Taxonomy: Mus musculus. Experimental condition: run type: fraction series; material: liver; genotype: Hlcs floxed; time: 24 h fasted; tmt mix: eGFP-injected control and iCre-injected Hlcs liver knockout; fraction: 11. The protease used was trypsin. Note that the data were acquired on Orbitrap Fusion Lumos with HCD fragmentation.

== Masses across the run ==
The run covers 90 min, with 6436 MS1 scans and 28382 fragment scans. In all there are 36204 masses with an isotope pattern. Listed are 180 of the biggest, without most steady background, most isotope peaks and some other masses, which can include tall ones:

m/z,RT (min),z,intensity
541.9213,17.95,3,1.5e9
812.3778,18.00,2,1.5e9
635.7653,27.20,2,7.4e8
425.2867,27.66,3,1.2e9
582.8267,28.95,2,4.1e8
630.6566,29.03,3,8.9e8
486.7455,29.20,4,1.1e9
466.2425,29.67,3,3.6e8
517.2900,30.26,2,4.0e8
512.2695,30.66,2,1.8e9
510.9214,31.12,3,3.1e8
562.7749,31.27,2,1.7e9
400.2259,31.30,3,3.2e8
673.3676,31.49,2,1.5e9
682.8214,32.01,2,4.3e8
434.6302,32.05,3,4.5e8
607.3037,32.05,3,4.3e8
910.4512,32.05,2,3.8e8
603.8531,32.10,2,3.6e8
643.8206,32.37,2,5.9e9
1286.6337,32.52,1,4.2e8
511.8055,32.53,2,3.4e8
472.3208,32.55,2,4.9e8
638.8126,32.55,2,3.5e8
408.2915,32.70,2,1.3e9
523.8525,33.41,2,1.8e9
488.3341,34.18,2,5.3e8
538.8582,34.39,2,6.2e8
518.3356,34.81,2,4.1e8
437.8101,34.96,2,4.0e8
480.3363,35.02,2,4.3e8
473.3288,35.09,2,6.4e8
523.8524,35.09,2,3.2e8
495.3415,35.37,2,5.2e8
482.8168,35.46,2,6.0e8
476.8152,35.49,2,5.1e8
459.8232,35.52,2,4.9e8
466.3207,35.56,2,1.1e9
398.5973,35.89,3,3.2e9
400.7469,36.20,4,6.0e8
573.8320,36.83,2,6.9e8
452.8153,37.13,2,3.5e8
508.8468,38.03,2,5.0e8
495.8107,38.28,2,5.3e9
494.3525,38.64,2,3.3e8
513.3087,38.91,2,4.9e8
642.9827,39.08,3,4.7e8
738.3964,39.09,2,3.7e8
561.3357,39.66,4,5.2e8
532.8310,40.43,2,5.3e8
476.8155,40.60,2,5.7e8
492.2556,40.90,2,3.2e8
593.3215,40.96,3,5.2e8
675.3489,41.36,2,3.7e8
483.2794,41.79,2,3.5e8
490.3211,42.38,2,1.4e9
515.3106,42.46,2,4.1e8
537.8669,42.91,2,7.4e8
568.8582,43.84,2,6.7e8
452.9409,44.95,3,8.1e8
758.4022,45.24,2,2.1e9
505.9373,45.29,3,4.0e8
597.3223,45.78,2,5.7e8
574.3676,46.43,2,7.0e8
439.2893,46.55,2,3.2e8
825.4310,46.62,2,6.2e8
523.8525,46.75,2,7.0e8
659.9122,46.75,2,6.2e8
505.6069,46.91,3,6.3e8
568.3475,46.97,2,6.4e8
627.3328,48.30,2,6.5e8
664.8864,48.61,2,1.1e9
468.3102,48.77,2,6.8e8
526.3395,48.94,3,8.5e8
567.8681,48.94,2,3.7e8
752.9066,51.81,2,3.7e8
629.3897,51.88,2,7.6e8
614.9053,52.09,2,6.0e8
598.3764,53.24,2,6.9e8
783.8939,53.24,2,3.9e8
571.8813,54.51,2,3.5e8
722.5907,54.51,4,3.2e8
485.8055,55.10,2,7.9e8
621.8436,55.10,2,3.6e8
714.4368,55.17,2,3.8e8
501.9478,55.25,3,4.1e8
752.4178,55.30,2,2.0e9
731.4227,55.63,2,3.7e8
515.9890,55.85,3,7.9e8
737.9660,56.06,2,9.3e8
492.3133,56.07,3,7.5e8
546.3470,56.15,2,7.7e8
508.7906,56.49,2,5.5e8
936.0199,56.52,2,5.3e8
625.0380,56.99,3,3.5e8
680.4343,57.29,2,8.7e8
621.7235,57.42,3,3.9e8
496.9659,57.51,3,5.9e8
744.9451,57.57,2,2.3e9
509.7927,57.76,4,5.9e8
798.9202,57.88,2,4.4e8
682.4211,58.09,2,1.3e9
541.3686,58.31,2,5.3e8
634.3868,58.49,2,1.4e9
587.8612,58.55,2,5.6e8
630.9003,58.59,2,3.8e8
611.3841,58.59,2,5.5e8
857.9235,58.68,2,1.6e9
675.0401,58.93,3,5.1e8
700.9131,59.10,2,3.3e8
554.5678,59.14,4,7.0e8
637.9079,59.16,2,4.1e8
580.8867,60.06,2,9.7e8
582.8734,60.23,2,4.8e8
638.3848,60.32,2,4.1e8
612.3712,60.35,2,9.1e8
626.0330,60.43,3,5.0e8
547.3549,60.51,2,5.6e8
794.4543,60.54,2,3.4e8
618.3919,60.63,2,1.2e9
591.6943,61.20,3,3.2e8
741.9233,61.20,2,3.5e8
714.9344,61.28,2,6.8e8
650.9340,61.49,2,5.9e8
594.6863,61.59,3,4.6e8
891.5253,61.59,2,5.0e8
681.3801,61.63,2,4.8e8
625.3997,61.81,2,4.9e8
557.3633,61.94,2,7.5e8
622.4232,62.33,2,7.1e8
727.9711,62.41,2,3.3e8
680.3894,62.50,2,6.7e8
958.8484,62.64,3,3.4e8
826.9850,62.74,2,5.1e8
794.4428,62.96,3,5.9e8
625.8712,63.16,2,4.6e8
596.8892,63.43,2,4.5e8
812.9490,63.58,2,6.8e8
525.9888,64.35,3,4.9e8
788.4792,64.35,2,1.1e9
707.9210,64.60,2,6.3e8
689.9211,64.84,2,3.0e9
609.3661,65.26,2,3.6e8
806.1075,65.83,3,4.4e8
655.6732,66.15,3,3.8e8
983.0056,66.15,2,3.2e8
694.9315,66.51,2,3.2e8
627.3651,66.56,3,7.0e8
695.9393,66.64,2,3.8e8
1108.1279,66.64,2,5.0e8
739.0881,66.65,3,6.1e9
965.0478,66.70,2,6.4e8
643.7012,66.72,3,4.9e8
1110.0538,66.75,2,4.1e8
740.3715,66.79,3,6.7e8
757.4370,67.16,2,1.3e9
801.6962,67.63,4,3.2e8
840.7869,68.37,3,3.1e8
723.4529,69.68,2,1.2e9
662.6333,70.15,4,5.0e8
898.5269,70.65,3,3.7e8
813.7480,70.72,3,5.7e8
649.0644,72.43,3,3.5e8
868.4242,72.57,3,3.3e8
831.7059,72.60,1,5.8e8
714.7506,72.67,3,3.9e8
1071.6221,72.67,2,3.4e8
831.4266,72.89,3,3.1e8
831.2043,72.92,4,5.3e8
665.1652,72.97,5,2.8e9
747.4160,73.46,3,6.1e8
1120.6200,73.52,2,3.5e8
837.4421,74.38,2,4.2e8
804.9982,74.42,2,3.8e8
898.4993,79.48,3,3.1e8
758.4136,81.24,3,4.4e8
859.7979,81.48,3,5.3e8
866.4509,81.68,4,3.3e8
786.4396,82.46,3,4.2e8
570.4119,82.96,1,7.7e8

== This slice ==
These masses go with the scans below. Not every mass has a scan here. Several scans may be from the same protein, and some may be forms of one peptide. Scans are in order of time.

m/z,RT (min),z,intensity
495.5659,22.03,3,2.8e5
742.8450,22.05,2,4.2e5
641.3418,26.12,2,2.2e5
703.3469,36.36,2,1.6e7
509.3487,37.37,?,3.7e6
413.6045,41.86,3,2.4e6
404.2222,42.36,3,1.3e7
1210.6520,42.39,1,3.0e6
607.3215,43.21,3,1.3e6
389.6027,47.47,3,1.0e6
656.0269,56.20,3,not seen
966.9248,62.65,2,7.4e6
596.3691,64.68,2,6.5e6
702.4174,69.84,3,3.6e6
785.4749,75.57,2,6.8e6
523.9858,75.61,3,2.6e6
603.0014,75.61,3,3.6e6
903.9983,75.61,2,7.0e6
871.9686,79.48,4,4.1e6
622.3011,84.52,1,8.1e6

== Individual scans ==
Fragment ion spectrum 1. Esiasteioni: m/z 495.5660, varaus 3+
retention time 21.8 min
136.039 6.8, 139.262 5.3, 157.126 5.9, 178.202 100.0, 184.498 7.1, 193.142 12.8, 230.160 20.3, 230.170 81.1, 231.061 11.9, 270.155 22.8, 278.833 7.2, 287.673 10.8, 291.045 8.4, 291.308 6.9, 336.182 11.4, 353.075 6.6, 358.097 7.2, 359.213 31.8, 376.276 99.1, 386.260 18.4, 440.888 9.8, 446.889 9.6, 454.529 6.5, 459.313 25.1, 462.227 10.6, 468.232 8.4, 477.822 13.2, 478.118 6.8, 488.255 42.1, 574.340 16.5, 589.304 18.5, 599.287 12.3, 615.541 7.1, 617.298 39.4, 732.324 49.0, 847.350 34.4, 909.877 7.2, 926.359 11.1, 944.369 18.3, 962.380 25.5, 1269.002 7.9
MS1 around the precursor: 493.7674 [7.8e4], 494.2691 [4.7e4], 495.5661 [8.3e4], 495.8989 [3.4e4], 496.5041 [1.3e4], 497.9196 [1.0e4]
Top hit: [+229.1629]-EEEDDDM[+15.9949]K[+229.1629]
Assignment confidence: confident
Source protein: Charged multivesicular body protein 4b (Chmp4b, Q9D8B3)
Peak assignments: 376.276 [y1] | 359.213 [b1] | 488.255 [b2] | 617.298 [b3] | 732.324 [b4] | 847.350 [b5] | 962.380 [b6] | 459.313 [y2-CH4SO] | 574.340 [y3-CH4SO] | 599.287 [b3-H2O] | 944.369 [b6-H2O] | 589.304 [a3] | 231.061 [int. DD] | 230.170 [whole tag]

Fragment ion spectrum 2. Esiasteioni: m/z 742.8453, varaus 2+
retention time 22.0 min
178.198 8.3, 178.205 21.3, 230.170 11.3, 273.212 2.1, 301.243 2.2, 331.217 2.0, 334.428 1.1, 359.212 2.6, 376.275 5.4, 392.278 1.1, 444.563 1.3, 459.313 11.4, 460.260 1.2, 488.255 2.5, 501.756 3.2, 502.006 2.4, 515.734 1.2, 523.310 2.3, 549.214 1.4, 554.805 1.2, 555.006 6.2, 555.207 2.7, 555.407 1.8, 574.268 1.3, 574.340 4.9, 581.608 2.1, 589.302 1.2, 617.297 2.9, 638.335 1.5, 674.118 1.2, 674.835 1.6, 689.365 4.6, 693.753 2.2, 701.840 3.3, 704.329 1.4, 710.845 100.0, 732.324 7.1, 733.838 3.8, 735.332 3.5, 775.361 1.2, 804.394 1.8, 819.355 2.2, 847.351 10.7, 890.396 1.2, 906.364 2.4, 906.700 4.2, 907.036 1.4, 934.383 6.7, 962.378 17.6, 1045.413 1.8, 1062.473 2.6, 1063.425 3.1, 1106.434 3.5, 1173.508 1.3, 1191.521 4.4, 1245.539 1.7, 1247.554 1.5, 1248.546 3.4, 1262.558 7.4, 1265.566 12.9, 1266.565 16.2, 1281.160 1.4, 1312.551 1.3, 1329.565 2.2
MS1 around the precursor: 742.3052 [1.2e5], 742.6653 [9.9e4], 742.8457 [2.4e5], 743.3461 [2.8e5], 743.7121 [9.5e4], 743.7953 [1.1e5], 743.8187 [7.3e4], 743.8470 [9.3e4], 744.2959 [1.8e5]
Same neutral mass as scan 1, at another charge and at about the same time. Shared peaks include scan 1's b1, b2, b3, b4, b5, b6 and y1.
Top hit: [+229.1629]-EEEDDDM[+15.9949]K[+229.1629]
Assignment confidence: confident
Source protein: Charged multivesicular body protein 4b (Chmp4b, Q9D8B3)
Peak assignments: 376.275 [y1] | 523.310 [y2] | 638.335 [y3] | 359.212 [b1] | 488.255 [b2] | 617.297 [b3] | 732.324 [b4] | 847.351 [b5] | 962.378 [b6] | 459.313 [y2-CH4SO] | 574.340 [y3-CH4SO] | 689.365 [y4-CH4SO] | 804.394 [y5-CH4SO] | 1062.473 [y7-CH4SO] | 1045.413 [b7-CH4SO] | 331.217 [a1] | 460.260 [a2] | 589.302 [a3] | 704.329 [a4] | 819.355 [a5] | 934.383 [a6] | 710.845 [p-CH4SO(2+)] | 733.838 [p-H2O(2+)] | 230.170 [whole tag]

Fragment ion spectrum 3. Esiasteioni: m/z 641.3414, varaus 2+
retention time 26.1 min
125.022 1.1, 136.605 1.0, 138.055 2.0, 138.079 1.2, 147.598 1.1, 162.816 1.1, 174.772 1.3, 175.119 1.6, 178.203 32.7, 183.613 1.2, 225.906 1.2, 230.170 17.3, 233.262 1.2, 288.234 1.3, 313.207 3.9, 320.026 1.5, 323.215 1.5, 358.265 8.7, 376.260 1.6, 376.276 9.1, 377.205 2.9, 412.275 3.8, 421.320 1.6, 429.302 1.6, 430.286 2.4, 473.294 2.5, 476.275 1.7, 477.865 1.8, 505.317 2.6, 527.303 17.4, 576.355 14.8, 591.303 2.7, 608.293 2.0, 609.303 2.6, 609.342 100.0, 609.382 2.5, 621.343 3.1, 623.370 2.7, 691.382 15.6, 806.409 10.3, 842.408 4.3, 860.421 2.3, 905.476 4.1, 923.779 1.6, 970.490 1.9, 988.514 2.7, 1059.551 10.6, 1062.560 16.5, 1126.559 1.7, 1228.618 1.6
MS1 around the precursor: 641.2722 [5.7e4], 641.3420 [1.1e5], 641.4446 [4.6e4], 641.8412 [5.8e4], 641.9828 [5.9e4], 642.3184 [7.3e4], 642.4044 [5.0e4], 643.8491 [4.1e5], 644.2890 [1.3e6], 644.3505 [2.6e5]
Top hit: [+229.1629]-M[+15.9949]VN[+0.9840]DAEK[+229.1629]
Assignment confidence: confident
Source protein: Endoplasmic reticulum chaperone BiP (Hspa5, P20029)
Peak assignments: 376.276 [y1] | 505.317 [y2] | 576.355 [y3] | 691.382 [y4] | 806.409 [y5] | 905.476 [y6] | 377.205 [b1] | 476.275 [b2] | 591.303 [b3] | 358.265 [y1-H2O] | 412.275 [b2-CH4SO] | 527.303 [b3-CH4SO] | 842.408 [b6-CH4SO] | 609.342 [p-CH4SO(2+)] | 230.170 [whole tag]

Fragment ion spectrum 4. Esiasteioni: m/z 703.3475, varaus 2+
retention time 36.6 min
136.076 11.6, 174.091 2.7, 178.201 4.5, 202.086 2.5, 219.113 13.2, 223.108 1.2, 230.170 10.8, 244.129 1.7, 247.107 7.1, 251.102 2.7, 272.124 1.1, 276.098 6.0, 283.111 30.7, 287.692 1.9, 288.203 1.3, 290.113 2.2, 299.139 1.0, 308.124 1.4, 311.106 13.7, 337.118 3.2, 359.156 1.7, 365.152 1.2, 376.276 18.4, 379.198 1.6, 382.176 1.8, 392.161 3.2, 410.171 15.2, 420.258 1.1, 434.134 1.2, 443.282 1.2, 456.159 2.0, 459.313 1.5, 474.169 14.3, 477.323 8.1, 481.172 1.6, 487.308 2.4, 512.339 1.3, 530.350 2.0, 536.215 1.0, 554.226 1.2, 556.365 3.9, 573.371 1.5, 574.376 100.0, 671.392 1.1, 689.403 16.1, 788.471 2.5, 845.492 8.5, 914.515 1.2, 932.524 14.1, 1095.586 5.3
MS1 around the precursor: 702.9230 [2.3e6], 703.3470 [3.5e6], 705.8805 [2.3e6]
Top hit: M[+15.9949]YYSGVDPTK[+229.1629]
Assignment confidence: confident
Source protein: Ceruloplasmin (Cp, Q61147)
Peak assignments: 376.276 [y1] | 477.323 [y2] | 574.376 [y3] | 689.403 [y4] | 788.471 [y5] | 845.492 [y6] | 932.524 [y7] | 1095.586 [y8] | 311.106 [b2] | 474.169 [b3] | 459.313 [y2-H2O] | 556.365 [y3-H2O] | 671.392 [y4-H2O] | 914.515 [y7-H2O] | 247.107 [b2-CH4SO] | 410.171 [b3-CH4SO] | 456.159 [b3-H2O] | 554.226 [b5-CH4SO] | 283.111 [a2] | 223.108 [int. YS-CO] | 244.129 [int. SGV] | 251.102 [int. YS] | 272.124 [int. GVD] | 290.113 [int. YSG-H2O] | 308.124 [int. YSG] | 359.156 [int. SGVD] | 136.076 [imm. Y] | 230.170 [whole tag]

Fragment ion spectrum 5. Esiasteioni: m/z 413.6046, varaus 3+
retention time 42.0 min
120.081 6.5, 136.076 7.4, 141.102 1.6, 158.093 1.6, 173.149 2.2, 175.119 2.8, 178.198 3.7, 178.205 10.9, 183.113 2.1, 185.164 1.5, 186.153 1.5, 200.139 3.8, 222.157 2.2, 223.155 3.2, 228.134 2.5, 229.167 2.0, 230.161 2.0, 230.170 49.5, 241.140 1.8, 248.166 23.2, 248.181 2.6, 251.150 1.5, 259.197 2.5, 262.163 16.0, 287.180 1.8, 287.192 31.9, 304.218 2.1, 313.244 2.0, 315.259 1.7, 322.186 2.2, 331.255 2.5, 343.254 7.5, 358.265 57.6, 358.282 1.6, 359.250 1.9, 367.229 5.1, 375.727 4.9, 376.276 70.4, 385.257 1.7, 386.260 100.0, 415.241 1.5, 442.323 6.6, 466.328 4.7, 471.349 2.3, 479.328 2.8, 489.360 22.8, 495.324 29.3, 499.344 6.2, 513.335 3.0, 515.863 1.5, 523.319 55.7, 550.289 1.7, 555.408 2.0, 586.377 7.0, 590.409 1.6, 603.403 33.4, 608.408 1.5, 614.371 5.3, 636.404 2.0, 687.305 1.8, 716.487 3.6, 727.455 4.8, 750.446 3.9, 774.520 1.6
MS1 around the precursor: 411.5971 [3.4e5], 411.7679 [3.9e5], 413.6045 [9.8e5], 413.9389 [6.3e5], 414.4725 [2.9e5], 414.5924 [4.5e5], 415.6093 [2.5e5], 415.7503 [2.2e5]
Top hit: [+229.1629]-GVHINIK[+229.1629]
Assignment confidence: confident
Source protein: Tyrosine-protein kinase Mer (Mertk, Q60805)
Peak assignments: 376.276 [y1] | 489.360 [y2] | 603.403 [y3] | 716.487 [y4] | 287.192 [b1] | 386.260 [b2] | 523.319 [b3] | 262.163 [b3(2+)] | 636.404 [b4] | 750.446 [b5] | 375.727 [b5(2+)] | 359.250 [y1-NH3] | 471.349 [y2-H2O] | 586.377 [y3-NH3] | 259.197 [a1] | 358.265 [a2] | 495.324 [a3] | 608.408 [a4] | 200.139 [int. IN-CO] | 223.155 [int. HI-CO] | 228.134 [int. IN] | 251.150 [int. HI] | 230.170 [whole tag]

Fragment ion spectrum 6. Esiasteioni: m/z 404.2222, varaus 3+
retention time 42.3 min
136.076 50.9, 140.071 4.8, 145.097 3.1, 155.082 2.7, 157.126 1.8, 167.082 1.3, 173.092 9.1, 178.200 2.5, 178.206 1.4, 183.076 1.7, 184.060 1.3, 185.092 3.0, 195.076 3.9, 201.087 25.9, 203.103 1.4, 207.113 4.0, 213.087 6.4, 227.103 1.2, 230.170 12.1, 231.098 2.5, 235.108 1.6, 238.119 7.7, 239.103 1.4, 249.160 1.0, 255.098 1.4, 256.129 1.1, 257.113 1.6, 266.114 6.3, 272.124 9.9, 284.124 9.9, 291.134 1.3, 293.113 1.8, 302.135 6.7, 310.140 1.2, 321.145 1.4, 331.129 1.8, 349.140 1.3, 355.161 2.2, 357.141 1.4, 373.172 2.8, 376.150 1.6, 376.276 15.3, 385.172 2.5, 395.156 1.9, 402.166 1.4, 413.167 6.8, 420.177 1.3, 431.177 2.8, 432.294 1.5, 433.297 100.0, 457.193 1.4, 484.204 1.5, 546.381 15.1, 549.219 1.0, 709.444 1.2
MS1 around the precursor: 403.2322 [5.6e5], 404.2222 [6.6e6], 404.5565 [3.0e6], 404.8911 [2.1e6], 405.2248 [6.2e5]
Top hit: ETAEAYLGK[+229.1629]
Assignment confidence: confident
Source protein: Endoplasmic reticulum chaperone BiP (Hspa5, P20029)
Peak assignments: 376.276 [y1] | 433.297 [y2] | 546.381 [y3] | 709.444 [y4] | 231.098 [b2] | 302.135 [b3] | 431.177 [b4] | 213.087 [b2-H2O] | 284.124 [b3-H2O] | 413.167 [b4-H2O] | 484.204 [b5-H2O] | 203.103 [a2] | 145.097 [int. TA-CO] | 155.082 [int. TA-H2O] | 173.092 [int. TA] | 183.076 [int. AE-H2O] | 201.087 [int. AE] | 207.113 [int. AY-CO] | 235.108 [int. AY] | 272.124 [int. AEA] | 373.172 [int. TAEA] | 136.076 [imm. Y] | 230.170 [whole tag]

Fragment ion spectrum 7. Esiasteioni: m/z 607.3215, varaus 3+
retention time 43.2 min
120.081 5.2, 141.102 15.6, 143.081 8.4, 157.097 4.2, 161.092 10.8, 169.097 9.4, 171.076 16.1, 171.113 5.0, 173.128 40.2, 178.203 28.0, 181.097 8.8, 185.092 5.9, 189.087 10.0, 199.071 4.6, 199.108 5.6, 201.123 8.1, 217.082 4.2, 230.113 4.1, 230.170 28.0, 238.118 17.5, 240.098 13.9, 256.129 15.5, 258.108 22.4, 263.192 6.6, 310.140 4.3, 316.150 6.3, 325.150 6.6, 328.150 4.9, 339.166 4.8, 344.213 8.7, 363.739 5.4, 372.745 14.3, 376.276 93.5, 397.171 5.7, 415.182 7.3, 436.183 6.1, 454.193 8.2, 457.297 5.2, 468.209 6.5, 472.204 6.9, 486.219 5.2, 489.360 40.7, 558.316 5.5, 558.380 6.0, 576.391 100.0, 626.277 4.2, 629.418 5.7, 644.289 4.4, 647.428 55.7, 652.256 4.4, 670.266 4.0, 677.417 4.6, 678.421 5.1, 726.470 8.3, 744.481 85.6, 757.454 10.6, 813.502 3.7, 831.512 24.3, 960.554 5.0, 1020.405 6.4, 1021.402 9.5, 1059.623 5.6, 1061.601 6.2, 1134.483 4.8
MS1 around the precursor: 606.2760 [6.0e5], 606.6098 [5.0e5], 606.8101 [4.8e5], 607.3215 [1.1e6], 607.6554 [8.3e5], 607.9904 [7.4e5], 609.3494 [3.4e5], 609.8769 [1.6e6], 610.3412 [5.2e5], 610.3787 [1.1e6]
Top hit: STSIDTGPTESPASLK[+229.1629]
Assignment confidence: confident
Source protein: Intersectin-1 (Itsn1, Q9Z0R4)
Peak assignments: 376.276 [y1] | 489.360 [y2] | 576.391 [y3] | 647.428 [y4] | 744.481 [y5] | 372.745 [y5(2+)] | 831.512 [y6] | 960.554 [y7] | 1061.601 [y8] | 189.087 [b2] | 558.380 [y3-H2O] | 629.418 [y4-H2O] | 726.470 [y5-H2O] | 363.739 [y5-H2O(2+)] | 813.502 [y6-H2O] | 171.076 [b2-H2O] | 258.108 [b3-H2O] | 486.219 [b5-H2O] | 644.289 [b7-H2O] | 161.092 [a2] | 141.102 [int. PA-CO] | 157.097 [int. SP-CO] | 169.097 [int. PA] | 171.113 [int. PT-CO] | 173.128 [int. SI-CO] | 181.097 [int. PT-H2O] | 185.092 [int. SP] | 199.071 [int. DT-H2O] | 199.108 [int. PT] | 201.123 [int. SI] | 217.082 [int. DT] | 238.118 [int. TGP-H2O] | 256.129 [int. TGP] | 310.140 [int. PTE-H2O] | 316.150 [int. SID] | 328.150 [int. PTE] | 415.182 [int. PTES] | 230.170 [whole tag]

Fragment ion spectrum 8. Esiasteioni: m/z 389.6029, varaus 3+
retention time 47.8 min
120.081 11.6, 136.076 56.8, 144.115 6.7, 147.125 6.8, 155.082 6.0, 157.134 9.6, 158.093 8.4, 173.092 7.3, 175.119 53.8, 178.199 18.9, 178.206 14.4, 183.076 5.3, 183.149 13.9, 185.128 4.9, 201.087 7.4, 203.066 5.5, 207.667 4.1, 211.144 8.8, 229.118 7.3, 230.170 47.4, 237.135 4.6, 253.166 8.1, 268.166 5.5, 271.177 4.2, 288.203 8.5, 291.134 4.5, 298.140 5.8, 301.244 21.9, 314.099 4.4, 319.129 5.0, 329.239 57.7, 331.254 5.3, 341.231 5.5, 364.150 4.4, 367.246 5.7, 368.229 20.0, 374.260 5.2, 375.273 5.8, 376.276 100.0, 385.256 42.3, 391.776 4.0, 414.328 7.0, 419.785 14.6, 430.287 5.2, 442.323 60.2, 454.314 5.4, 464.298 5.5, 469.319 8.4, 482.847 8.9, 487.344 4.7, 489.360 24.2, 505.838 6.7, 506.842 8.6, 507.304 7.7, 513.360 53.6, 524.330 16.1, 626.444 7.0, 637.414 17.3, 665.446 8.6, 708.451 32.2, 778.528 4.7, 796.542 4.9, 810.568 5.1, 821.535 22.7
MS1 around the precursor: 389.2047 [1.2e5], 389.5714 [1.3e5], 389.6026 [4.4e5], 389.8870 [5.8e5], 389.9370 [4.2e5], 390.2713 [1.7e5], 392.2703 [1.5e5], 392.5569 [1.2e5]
Top hit: [+229.1629]-VIAIRPIR
Assignment confidence: confident
Source protein: Lon protease homolog 2, peroxisomal (Lonp2, Q9DBN5)
Peak assignments: 175.119 [y1] | 288.203 [y2] | 385.256 [y3] | 419.785 [y7(2+)] | 329.239 [b1] | 442.323 [b2] | 513.360 [b3] | 626.444 [b4] | 391.776 [b5(2+)] | 158.093 [y1-NH3] | 271.177 [y2-NH3] | 367.246 [y3-H2O] | 368.229 [y3-NH3] | 524.330 [y4-NH3] | 637.414 [y5-NH3] | 708.451 [y6-NH3] | 821.535 [y7-NH3] | 301.244 [a1] | 414.328 [a2] | 157.134 [int. IA-CO] | 183.149 [int. PI-CO] | 185.128 [int. IA] | 211.144 [int. PI] | 341.231 [int. AIR] | 454.314 [int. IAIR] | 230.170 [whole tag]

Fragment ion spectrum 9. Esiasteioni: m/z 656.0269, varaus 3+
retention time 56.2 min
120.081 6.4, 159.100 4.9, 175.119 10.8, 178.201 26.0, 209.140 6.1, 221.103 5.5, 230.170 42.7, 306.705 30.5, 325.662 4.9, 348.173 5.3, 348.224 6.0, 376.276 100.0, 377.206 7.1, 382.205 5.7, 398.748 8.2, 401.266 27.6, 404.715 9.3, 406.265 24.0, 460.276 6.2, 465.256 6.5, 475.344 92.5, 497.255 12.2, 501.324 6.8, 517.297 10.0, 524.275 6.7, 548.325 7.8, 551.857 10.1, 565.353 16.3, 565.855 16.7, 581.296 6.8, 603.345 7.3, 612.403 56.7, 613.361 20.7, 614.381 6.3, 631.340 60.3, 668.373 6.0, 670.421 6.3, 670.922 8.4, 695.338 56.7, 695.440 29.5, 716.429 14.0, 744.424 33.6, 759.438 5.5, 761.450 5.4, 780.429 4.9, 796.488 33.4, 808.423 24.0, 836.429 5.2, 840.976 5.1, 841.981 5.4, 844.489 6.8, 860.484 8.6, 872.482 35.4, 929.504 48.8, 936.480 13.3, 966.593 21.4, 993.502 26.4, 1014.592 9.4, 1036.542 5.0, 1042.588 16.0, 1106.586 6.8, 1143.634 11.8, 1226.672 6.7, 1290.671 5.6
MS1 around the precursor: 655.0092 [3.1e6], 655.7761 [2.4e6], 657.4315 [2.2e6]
Top hit: [+229.1629]-M[+15.9949]FGNLQGLTM[+15.9949]HVK[+229.1629]
Assignment confidence: confident
Source protein: Ceruloplasmin (Cp, Q61147)
Peak assignments: 376.276 [y1] | 475.344 [y2] | 612.403 [y3] | 306.705 [y3(2+)] | 759.438 [y4] | 860.484 [y5] | 377.206 [b1] | 524.275 [b2] | 581.296 [b3] | 695.338 [b4] | 808.423 [b5] | 936.480 [b6] | 993.502 [b7] | 1106.586 [b8] | 695.440 [y4-CH4SO] | 796.488 [y5-CH4SO] | 966.593 [y7-CH4SO] | 460.276 [b2-CH4SO] | 517.297 [b3-CH4SO] | 631.340 [b4-CH4SO] | 744.424 [b5-CH4SO] | 872.482 [b6-CH4SO] | 929.504 [b7-CH4SO] | 1042.588 [b8-CH4SO] | 1143.634 [b9-CH4SO] | 1290.671 [b10-CH4SO] | 780.429 [a5] | 120.081 [imm. F] | 230.170 [whole tag]

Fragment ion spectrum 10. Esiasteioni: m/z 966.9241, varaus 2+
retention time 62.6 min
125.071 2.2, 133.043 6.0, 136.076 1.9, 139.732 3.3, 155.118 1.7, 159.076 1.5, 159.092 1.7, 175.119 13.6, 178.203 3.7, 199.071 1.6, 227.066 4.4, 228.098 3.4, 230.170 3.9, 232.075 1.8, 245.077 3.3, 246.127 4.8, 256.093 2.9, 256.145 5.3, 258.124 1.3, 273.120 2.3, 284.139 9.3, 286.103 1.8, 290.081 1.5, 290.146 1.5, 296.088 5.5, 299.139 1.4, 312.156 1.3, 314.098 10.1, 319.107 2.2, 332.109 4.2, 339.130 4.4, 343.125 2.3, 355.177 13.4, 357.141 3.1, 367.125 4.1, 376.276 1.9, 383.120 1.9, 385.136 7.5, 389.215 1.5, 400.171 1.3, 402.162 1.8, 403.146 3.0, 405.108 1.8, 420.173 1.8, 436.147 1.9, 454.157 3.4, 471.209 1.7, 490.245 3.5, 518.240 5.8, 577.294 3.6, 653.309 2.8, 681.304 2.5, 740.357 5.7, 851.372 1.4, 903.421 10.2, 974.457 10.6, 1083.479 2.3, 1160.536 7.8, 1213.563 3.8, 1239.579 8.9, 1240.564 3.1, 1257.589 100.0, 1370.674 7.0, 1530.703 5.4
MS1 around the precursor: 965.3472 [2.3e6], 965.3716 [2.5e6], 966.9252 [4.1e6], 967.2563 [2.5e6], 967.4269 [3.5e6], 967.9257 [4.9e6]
Top hit: EDSAC[+57.0215]IPWAYYSTVDR
Assignment confidence: confident
Source protein: Ceruloplasmin (Cp, Q61147)
Peak assignments: 175.119 [y1] | 290.146 [y2] | 389.215 [y3] | 577.294 [y5] | 740.357 [y6] | 903.421 [y7] | 974.457 [y8] | 1160.536 [y9] | 1257.589 [y10] | 1370.674 [y11] | 1530.703 [y12] | 245.077 [b2] | 332.109 [b3] | 403.146 [b4] | 273.120 [y2-NH3] | 1239.579 [y10-H2O] | 1240.564 [y10-NH3] | 227.066 [b2-H2O] | 314.098 [b3-H2O] | 385.136 [b4-H2O] | 159.076 [int. SA] | 232.075 [int. AC[+57.0215]] | 256.145 [int. PW-CO] | 258.124 [int. WA] | 284.139 [int. PW] | 319.107 [int. SAC[+57.0215]] | 355.177 [int. PWA] | 518.240 [int. PWAY] | 681.304 [int. PWAYY] | 133.043 [imm. C(cam)] | 136.076 [imm. Y] | 159.092 [imm. W]

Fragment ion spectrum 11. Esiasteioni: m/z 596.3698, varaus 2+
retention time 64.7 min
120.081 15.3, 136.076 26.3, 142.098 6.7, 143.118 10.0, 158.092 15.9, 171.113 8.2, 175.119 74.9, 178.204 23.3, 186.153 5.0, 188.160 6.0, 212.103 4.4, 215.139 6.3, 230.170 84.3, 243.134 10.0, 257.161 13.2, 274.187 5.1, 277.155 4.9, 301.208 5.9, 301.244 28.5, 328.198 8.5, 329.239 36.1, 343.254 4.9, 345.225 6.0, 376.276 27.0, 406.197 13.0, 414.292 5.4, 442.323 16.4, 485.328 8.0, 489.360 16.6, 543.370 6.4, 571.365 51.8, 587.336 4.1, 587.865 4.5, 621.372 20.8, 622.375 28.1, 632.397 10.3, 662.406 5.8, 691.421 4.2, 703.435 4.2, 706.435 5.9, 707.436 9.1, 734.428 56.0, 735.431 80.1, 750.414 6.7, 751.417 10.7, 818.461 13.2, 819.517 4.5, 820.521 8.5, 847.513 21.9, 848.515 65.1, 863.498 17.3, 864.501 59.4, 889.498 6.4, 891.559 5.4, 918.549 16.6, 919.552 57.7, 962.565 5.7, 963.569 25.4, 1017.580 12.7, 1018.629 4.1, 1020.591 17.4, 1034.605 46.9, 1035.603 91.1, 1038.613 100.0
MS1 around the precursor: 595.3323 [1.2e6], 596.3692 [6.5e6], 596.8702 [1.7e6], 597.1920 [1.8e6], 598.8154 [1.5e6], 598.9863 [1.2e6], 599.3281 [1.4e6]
Top hit: [+229.1629]-VLEYLAVR
Assignment confidence: confident
Source protein: Lon protease homolog 2, peroxisomal (Lonp2, Q9DBN5)
Peak assignments: 175.119 [y1] | 274.187 [y2] | 345.225 [y3] | 621.372 [y5] | 750.414 [y6] | 863.498 [y7] | 329.239 [b1] | 442.323 [b2] | 571.365 [b3] | 734.428 [b4] | 847.513 [b5] | 918.549 [b6] | 158.092 [y1-NH3] | 257.161 [y2-NH3] | 328.198 [y3-NH3] | 301.244 [a1] | 543.370 [a3] | 706.435 [a4] | 819.517 [a5] | 406.197 [int. LEY] | 136.076 [imm. Y] | 230.170 [whole tag]

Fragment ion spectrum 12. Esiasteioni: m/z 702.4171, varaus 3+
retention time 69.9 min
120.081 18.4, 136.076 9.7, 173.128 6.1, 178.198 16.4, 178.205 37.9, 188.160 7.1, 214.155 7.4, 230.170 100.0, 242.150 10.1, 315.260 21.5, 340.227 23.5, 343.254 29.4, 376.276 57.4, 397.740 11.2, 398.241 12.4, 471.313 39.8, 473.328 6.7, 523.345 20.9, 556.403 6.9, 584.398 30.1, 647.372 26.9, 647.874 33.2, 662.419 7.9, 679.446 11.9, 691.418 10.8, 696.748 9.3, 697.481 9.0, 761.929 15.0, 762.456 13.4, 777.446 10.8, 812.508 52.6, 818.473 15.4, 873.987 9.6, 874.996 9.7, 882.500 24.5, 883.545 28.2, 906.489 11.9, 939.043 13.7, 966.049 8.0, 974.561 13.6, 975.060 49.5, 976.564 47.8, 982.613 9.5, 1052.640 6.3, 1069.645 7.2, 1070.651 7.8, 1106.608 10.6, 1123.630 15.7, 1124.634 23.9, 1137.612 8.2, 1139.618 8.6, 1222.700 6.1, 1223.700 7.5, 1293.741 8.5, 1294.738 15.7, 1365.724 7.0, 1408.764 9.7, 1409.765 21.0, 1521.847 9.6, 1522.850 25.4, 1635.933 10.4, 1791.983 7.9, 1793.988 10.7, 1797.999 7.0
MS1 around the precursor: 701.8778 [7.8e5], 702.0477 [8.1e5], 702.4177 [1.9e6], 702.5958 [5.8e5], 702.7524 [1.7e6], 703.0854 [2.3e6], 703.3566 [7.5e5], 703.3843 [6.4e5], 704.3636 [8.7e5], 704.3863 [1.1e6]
Top hit: [+229.1629]-LQILDAVSLEDRFK[+229.1629]
Assignment confidence: confident
Source protein: Lon protease homolog 2, peroxisomal (Lonp2, Q9DBN5)
Peak assignments: 376.276 [y1] | 523.345 [y2] | 679.446 [y3] | 340.227 [y3(2+)] | 397.740 [y4(2+)] | 1123.630 [y7] | 1222.700 [y8] | 1293.741 [y9] | 647.372 [y9(2+)] | 1408.764 [y10] | 1521.847 [y11] | 343.254 [b1] | 471.313 [b2] | 584.398 [b3] | 697.481 [b4] | 812.508 [b5] | 883.545 [b6] | 982.613 [b7] | 1069.645 [b8] | 662.419 [y3-NH3] | 777.446 [y4-NH3] | 906.489 [y5-NH3] | 1106.608 [y7-NH3] | 1294.738 [b10-NH3] | 1409.765 [b11-NH3] | 315.260 [a1] | 556.403 [a3] | 696.748 [p-NH3(3+)] | 214.155 [int. QI-CO] | 242.150 [int. QI] | 120.081 [imm. F] | 230.170 [whole tag] | 647.874 [y9(2+) iso1] | 1070.651 [b8 iso1] | 1223.700 [y8 iso1]

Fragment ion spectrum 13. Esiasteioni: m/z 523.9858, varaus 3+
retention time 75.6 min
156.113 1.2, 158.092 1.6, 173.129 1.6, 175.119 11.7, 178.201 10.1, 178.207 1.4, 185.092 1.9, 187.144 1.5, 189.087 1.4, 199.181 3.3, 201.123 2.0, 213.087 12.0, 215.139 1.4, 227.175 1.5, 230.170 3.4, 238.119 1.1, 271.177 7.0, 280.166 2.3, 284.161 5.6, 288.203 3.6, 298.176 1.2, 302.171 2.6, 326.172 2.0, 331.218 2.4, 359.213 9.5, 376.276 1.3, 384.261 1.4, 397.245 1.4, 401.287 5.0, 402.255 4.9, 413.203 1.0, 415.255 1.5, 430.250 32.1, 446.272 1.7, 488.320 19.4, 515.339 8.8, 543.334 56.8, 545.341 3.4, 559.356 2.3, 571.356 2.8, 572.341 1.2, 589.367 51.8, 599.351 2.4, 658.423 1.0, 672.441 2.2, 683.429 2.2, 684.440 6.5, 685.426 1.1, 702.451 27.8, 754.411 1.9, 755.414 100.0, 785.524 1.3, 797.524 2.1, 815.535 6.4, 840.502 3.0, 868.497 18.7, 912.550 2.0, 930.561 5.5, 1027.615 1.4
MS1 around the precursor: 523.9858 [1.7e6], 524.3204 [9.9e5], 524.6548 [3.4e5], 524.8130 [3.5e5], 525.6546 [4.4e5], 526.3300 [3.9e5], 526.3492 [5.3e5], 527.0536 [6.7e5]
Top hit: [+229.1629]-EALPDILTSIIR
Assignment confidence: confident
Source protein: Lon protease homolog 2, peroxisomal (Lonp2, Q9DBN5)
Peak assignments: 175.119 [y1] | 288.203 [y2] | 401.287 [y3] | 488.320 [y4] | 589.367 [y5] | 702.451 [y6] | 815.535 [y7] | 930.561 [y8] | 1027.615 [y9] | 359.213 [b1] | 430.250 [b2] | 543.334 [b3] | 755.414 [b5] | 868.497 [b6] | 158.092 [y1-NH3] | 271.177 [y2-NH3] | 384.261 [y3-NH3] | 571.356 [y5-H2O] | 572.341 [y5-NH3] | 684.440 [y6-H2O] | 685.426 [y6-NH3] | 797.524 [y7-H2O] | 912.550 [y8-H2O] | 331.218 [a1] | 402.255 [a2] | 515.339 [a3] | 840.502 [a6] | 173.129 [int. SI-CO] | 185.092 [int. PD-CO] | 187.144 [int. LT-CO] | 189.087 [int. TS] | 199.181 [int. IL-CO] | 201.123 [int. SI] | 213.087 [int. PD] | 215.139 [int. LT] | 227.175 [int. IL] | 284.161 [int. LTS-H2O] | 302.171 [int. LTS] | 326.172 [int. LPD] | 415.255 [int. ILTS] | 230.170 [whole tag]

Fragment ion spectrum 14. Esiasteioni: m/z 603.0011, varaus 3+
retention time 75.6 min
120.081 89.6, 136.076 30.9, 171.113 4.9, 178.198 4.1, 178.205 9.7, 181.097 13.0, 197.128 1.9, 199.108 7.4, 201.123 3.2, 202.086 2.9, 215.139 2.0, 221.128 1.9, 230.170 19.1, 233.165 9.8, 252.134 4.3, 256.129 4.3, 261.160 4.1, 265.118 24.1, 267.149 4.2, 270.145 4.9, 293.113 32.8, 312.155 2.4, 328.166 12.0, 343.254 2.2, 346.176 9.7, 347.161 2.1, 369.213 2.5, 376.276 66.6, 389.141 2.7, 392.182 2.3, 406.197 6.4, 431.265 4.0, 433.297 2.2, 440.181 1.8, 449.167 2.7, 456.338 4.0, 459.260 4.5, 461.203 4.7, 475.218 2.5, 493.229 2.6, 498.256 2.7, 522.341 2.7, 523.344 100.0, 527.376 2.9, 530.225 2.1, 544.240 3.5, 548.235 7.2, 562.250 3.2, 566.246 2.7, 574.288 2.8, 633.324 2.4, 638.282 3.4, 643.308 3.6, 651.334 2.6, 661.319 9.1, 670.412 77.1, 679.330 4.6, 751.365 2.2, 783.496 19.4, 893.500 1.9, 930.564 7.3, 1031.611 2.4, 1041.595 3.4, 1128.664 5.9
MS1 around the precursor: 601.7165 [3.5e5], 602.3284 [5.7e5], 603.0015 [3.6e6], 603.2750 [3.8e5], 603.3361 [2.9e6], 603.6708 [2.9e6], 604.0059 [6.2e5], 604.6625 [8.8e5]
Top hit: YEISSVPTFLFFK[+229.1629]
Assignment confidence: confident
Source protein: Glutaredoxin-3 (Glrx3, Q9CQM9)
Peak assignments: 376.276 [y1] | 523.344 [y2] | 670.412 [y3] | 783.496 [y4] | 930.564 [y5] | 1031.611 [y6] | 1128.664 [y7] | 293.113 [b2] | 406.197 [b3] | 493.229 [b4] | 679.330 [b6] | 475.218 [b4-H2O] | 562.250 [b5-H2O] | 661.319 [b6-H2O] | 265.118 [a2] | 651.334 [a6] | 171.113 [int. PT-CO] | 181.097 [int. PT-H2O] | 197.128 [int. VP] | 199.108 [int. PT] | 201.123 [int. IS] | 233.165 [int. FL-CO] | 261.160 [int. FL] | 328.166 [int. PTF-H2O] | 346.176 [int. PTF] | 459.260 [int. PTFL] | 120.081 [imm. F] | 136.076 [imm. Y] | 230.170 [whole tag]

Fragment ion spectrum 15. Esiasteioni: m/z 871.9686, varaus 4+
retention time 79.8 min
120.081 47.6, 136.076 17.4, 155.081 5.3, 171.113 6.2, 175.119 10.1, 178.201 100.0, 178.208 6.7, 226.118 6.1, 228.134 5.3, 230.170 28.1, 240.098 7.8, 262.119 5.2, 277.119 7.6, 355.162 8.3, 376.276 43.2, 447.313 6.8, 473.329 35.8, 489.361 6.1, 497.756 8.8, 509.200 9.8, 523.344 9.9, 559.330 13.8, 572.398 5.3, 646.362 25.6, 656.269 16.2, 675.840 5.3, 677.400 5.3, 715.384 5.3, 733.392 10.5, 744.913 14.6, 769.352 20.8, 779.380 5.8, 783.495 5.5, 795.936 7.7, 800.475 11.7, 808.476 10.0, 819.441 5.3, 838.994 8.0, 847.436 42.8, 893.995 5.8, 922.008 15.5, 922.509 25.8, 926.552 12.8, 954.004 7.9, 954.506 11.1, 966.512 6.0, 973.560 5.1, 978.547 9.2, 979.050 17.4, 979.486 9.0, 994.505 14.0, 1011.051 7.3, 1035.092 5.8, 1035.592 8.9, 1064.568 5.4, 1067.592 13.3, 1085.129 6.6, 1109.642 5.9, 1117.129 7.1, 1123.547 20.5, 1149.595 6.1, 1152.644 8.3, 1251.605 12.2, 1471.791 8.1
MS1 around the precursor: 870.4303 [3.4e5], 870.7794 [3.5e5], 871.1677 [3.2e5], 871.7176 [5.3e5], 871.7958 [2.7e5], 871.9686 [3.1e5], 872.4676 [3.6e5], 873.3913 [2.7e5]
Top hit: [+229.1629]-SELSSNFEQVILGLM[+15.9949]TPTVLYDVQELRR with an M+2 precursor
Assignment confidence: probable
Source protein: Annexin A4 (Anxa4, P97429)
Peak assignments: 175.119 [y1] | 800.475 [y6] | 744.913 [y12(2+)] | 954.004 [y16(2+)] | 559.330 [b3] | 646.362 [b4] | 733.392 [b5] | 847.436 [b6] | 994.505 [b7] | 1123.547 [b8] | 1251.605 [b9] | 1471.791 [y12-NH3] | 922.008 [y16-CH4SO(2+)] | 715.384 [b5-H2O] | 819.441 [a6] | 966.512 [a7] | 120.081 [imm. F] | 136.076 [imm. Y] | 230.170 [whole tag] | 922.509 [y16-CH4SO(2+) iso1] | 954.506 [y16(2+) iso1]

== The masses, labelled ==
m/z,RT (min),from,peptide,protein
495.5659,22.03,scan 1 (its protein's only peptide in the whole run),[+229.1629]-EEEDDDM[+15.9949]K[+229.1629],Chmp4b (rests on one peptide)
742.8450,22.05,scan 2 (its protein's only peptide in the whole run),[+229.1629]-EEEDDDM[+15.9949]K[+229.1629],Chmp4b (rests on one peptide)
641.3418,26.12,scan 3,[+229.1629]-M[+15.9949]VN[+0.9840]DAEK[+229.1629],Hspa5
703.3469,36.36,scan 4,M[+15.9949]YYSGVDPTK[+229.1629],Cp
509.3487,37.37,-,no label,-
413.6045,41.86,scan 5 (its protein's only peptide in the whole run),[+229.1629]-GVHINIK[+229.1629],Mertk (rests on one peptide)
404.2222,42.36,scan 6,ETAEAYLGK[+229.1629],Hspa5
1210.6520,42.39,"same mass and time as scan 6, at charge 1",ETAEAYLGK[+229.1629],Hspa5
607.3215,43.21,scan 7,STSIDTGPTESPASLK[+229.1629],Itsn1
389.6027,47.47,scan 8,[+229.1629]-VIAIRPIR,Lonp2
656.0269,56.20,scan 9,[+229.1629]-M[+15.9949]FGNLQGLTM[+15.9949]HVK[+229.1629],Cp
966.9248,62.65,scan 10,EDSAC[+57.0215]IPWAYYSTVDR,Cp
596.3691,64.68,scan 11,[+229.1629]-VLEYLAVR,Lonp2
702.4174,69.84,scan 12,[+229.1629]-LQILDAVSLEDRFK[+229.1629],Lonp2
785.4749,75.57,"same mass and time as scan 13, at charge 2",[+229.1629]-EALPDILTSIIR,Lonp2
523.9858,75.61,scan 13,[+229.1629]-EALPDILTSIIR,Lonp2
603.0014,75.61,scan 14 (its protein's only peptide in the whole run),YEISSVPTFLFFK[+229.1629],Glrx3 (rests on one peptide)
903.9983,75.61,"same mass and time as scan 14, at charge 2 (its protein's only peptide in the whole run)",YEISSVPTFLFFK[+229.1629],Glrx3 (rests on one peptide)
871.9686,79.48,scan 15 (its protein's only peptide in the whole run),[+229.1629]-SELSSNFEQVILGLM[+15.9949]TPTVLYDVQELRR with an M+2 precursor,Anxa4 (rests on one peptide)
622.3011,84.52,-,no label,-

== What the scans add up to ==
- Scans 3 and 6: 2 peptides of Endoplasmic reticulum chaperone BiP (Hspa5, P20029). These scans cover residues 156-164 and 542-548 of its 655 residues.
- Scans 4, 9 and 10: 3 peptides of Ceruloplasmin (Cp, Q61147). These scans cover residues 533-542, 865-880 and 960-972 of its 1061 residues.
- Scans 8, 11, 12 and 13: 4 peptides of Lon protease homolog 2, peroxisomal (Lonp2, Q9DBN5). These scans cover residues 181-192, 199-212, 242-249 and 353-360 of its 852 residues.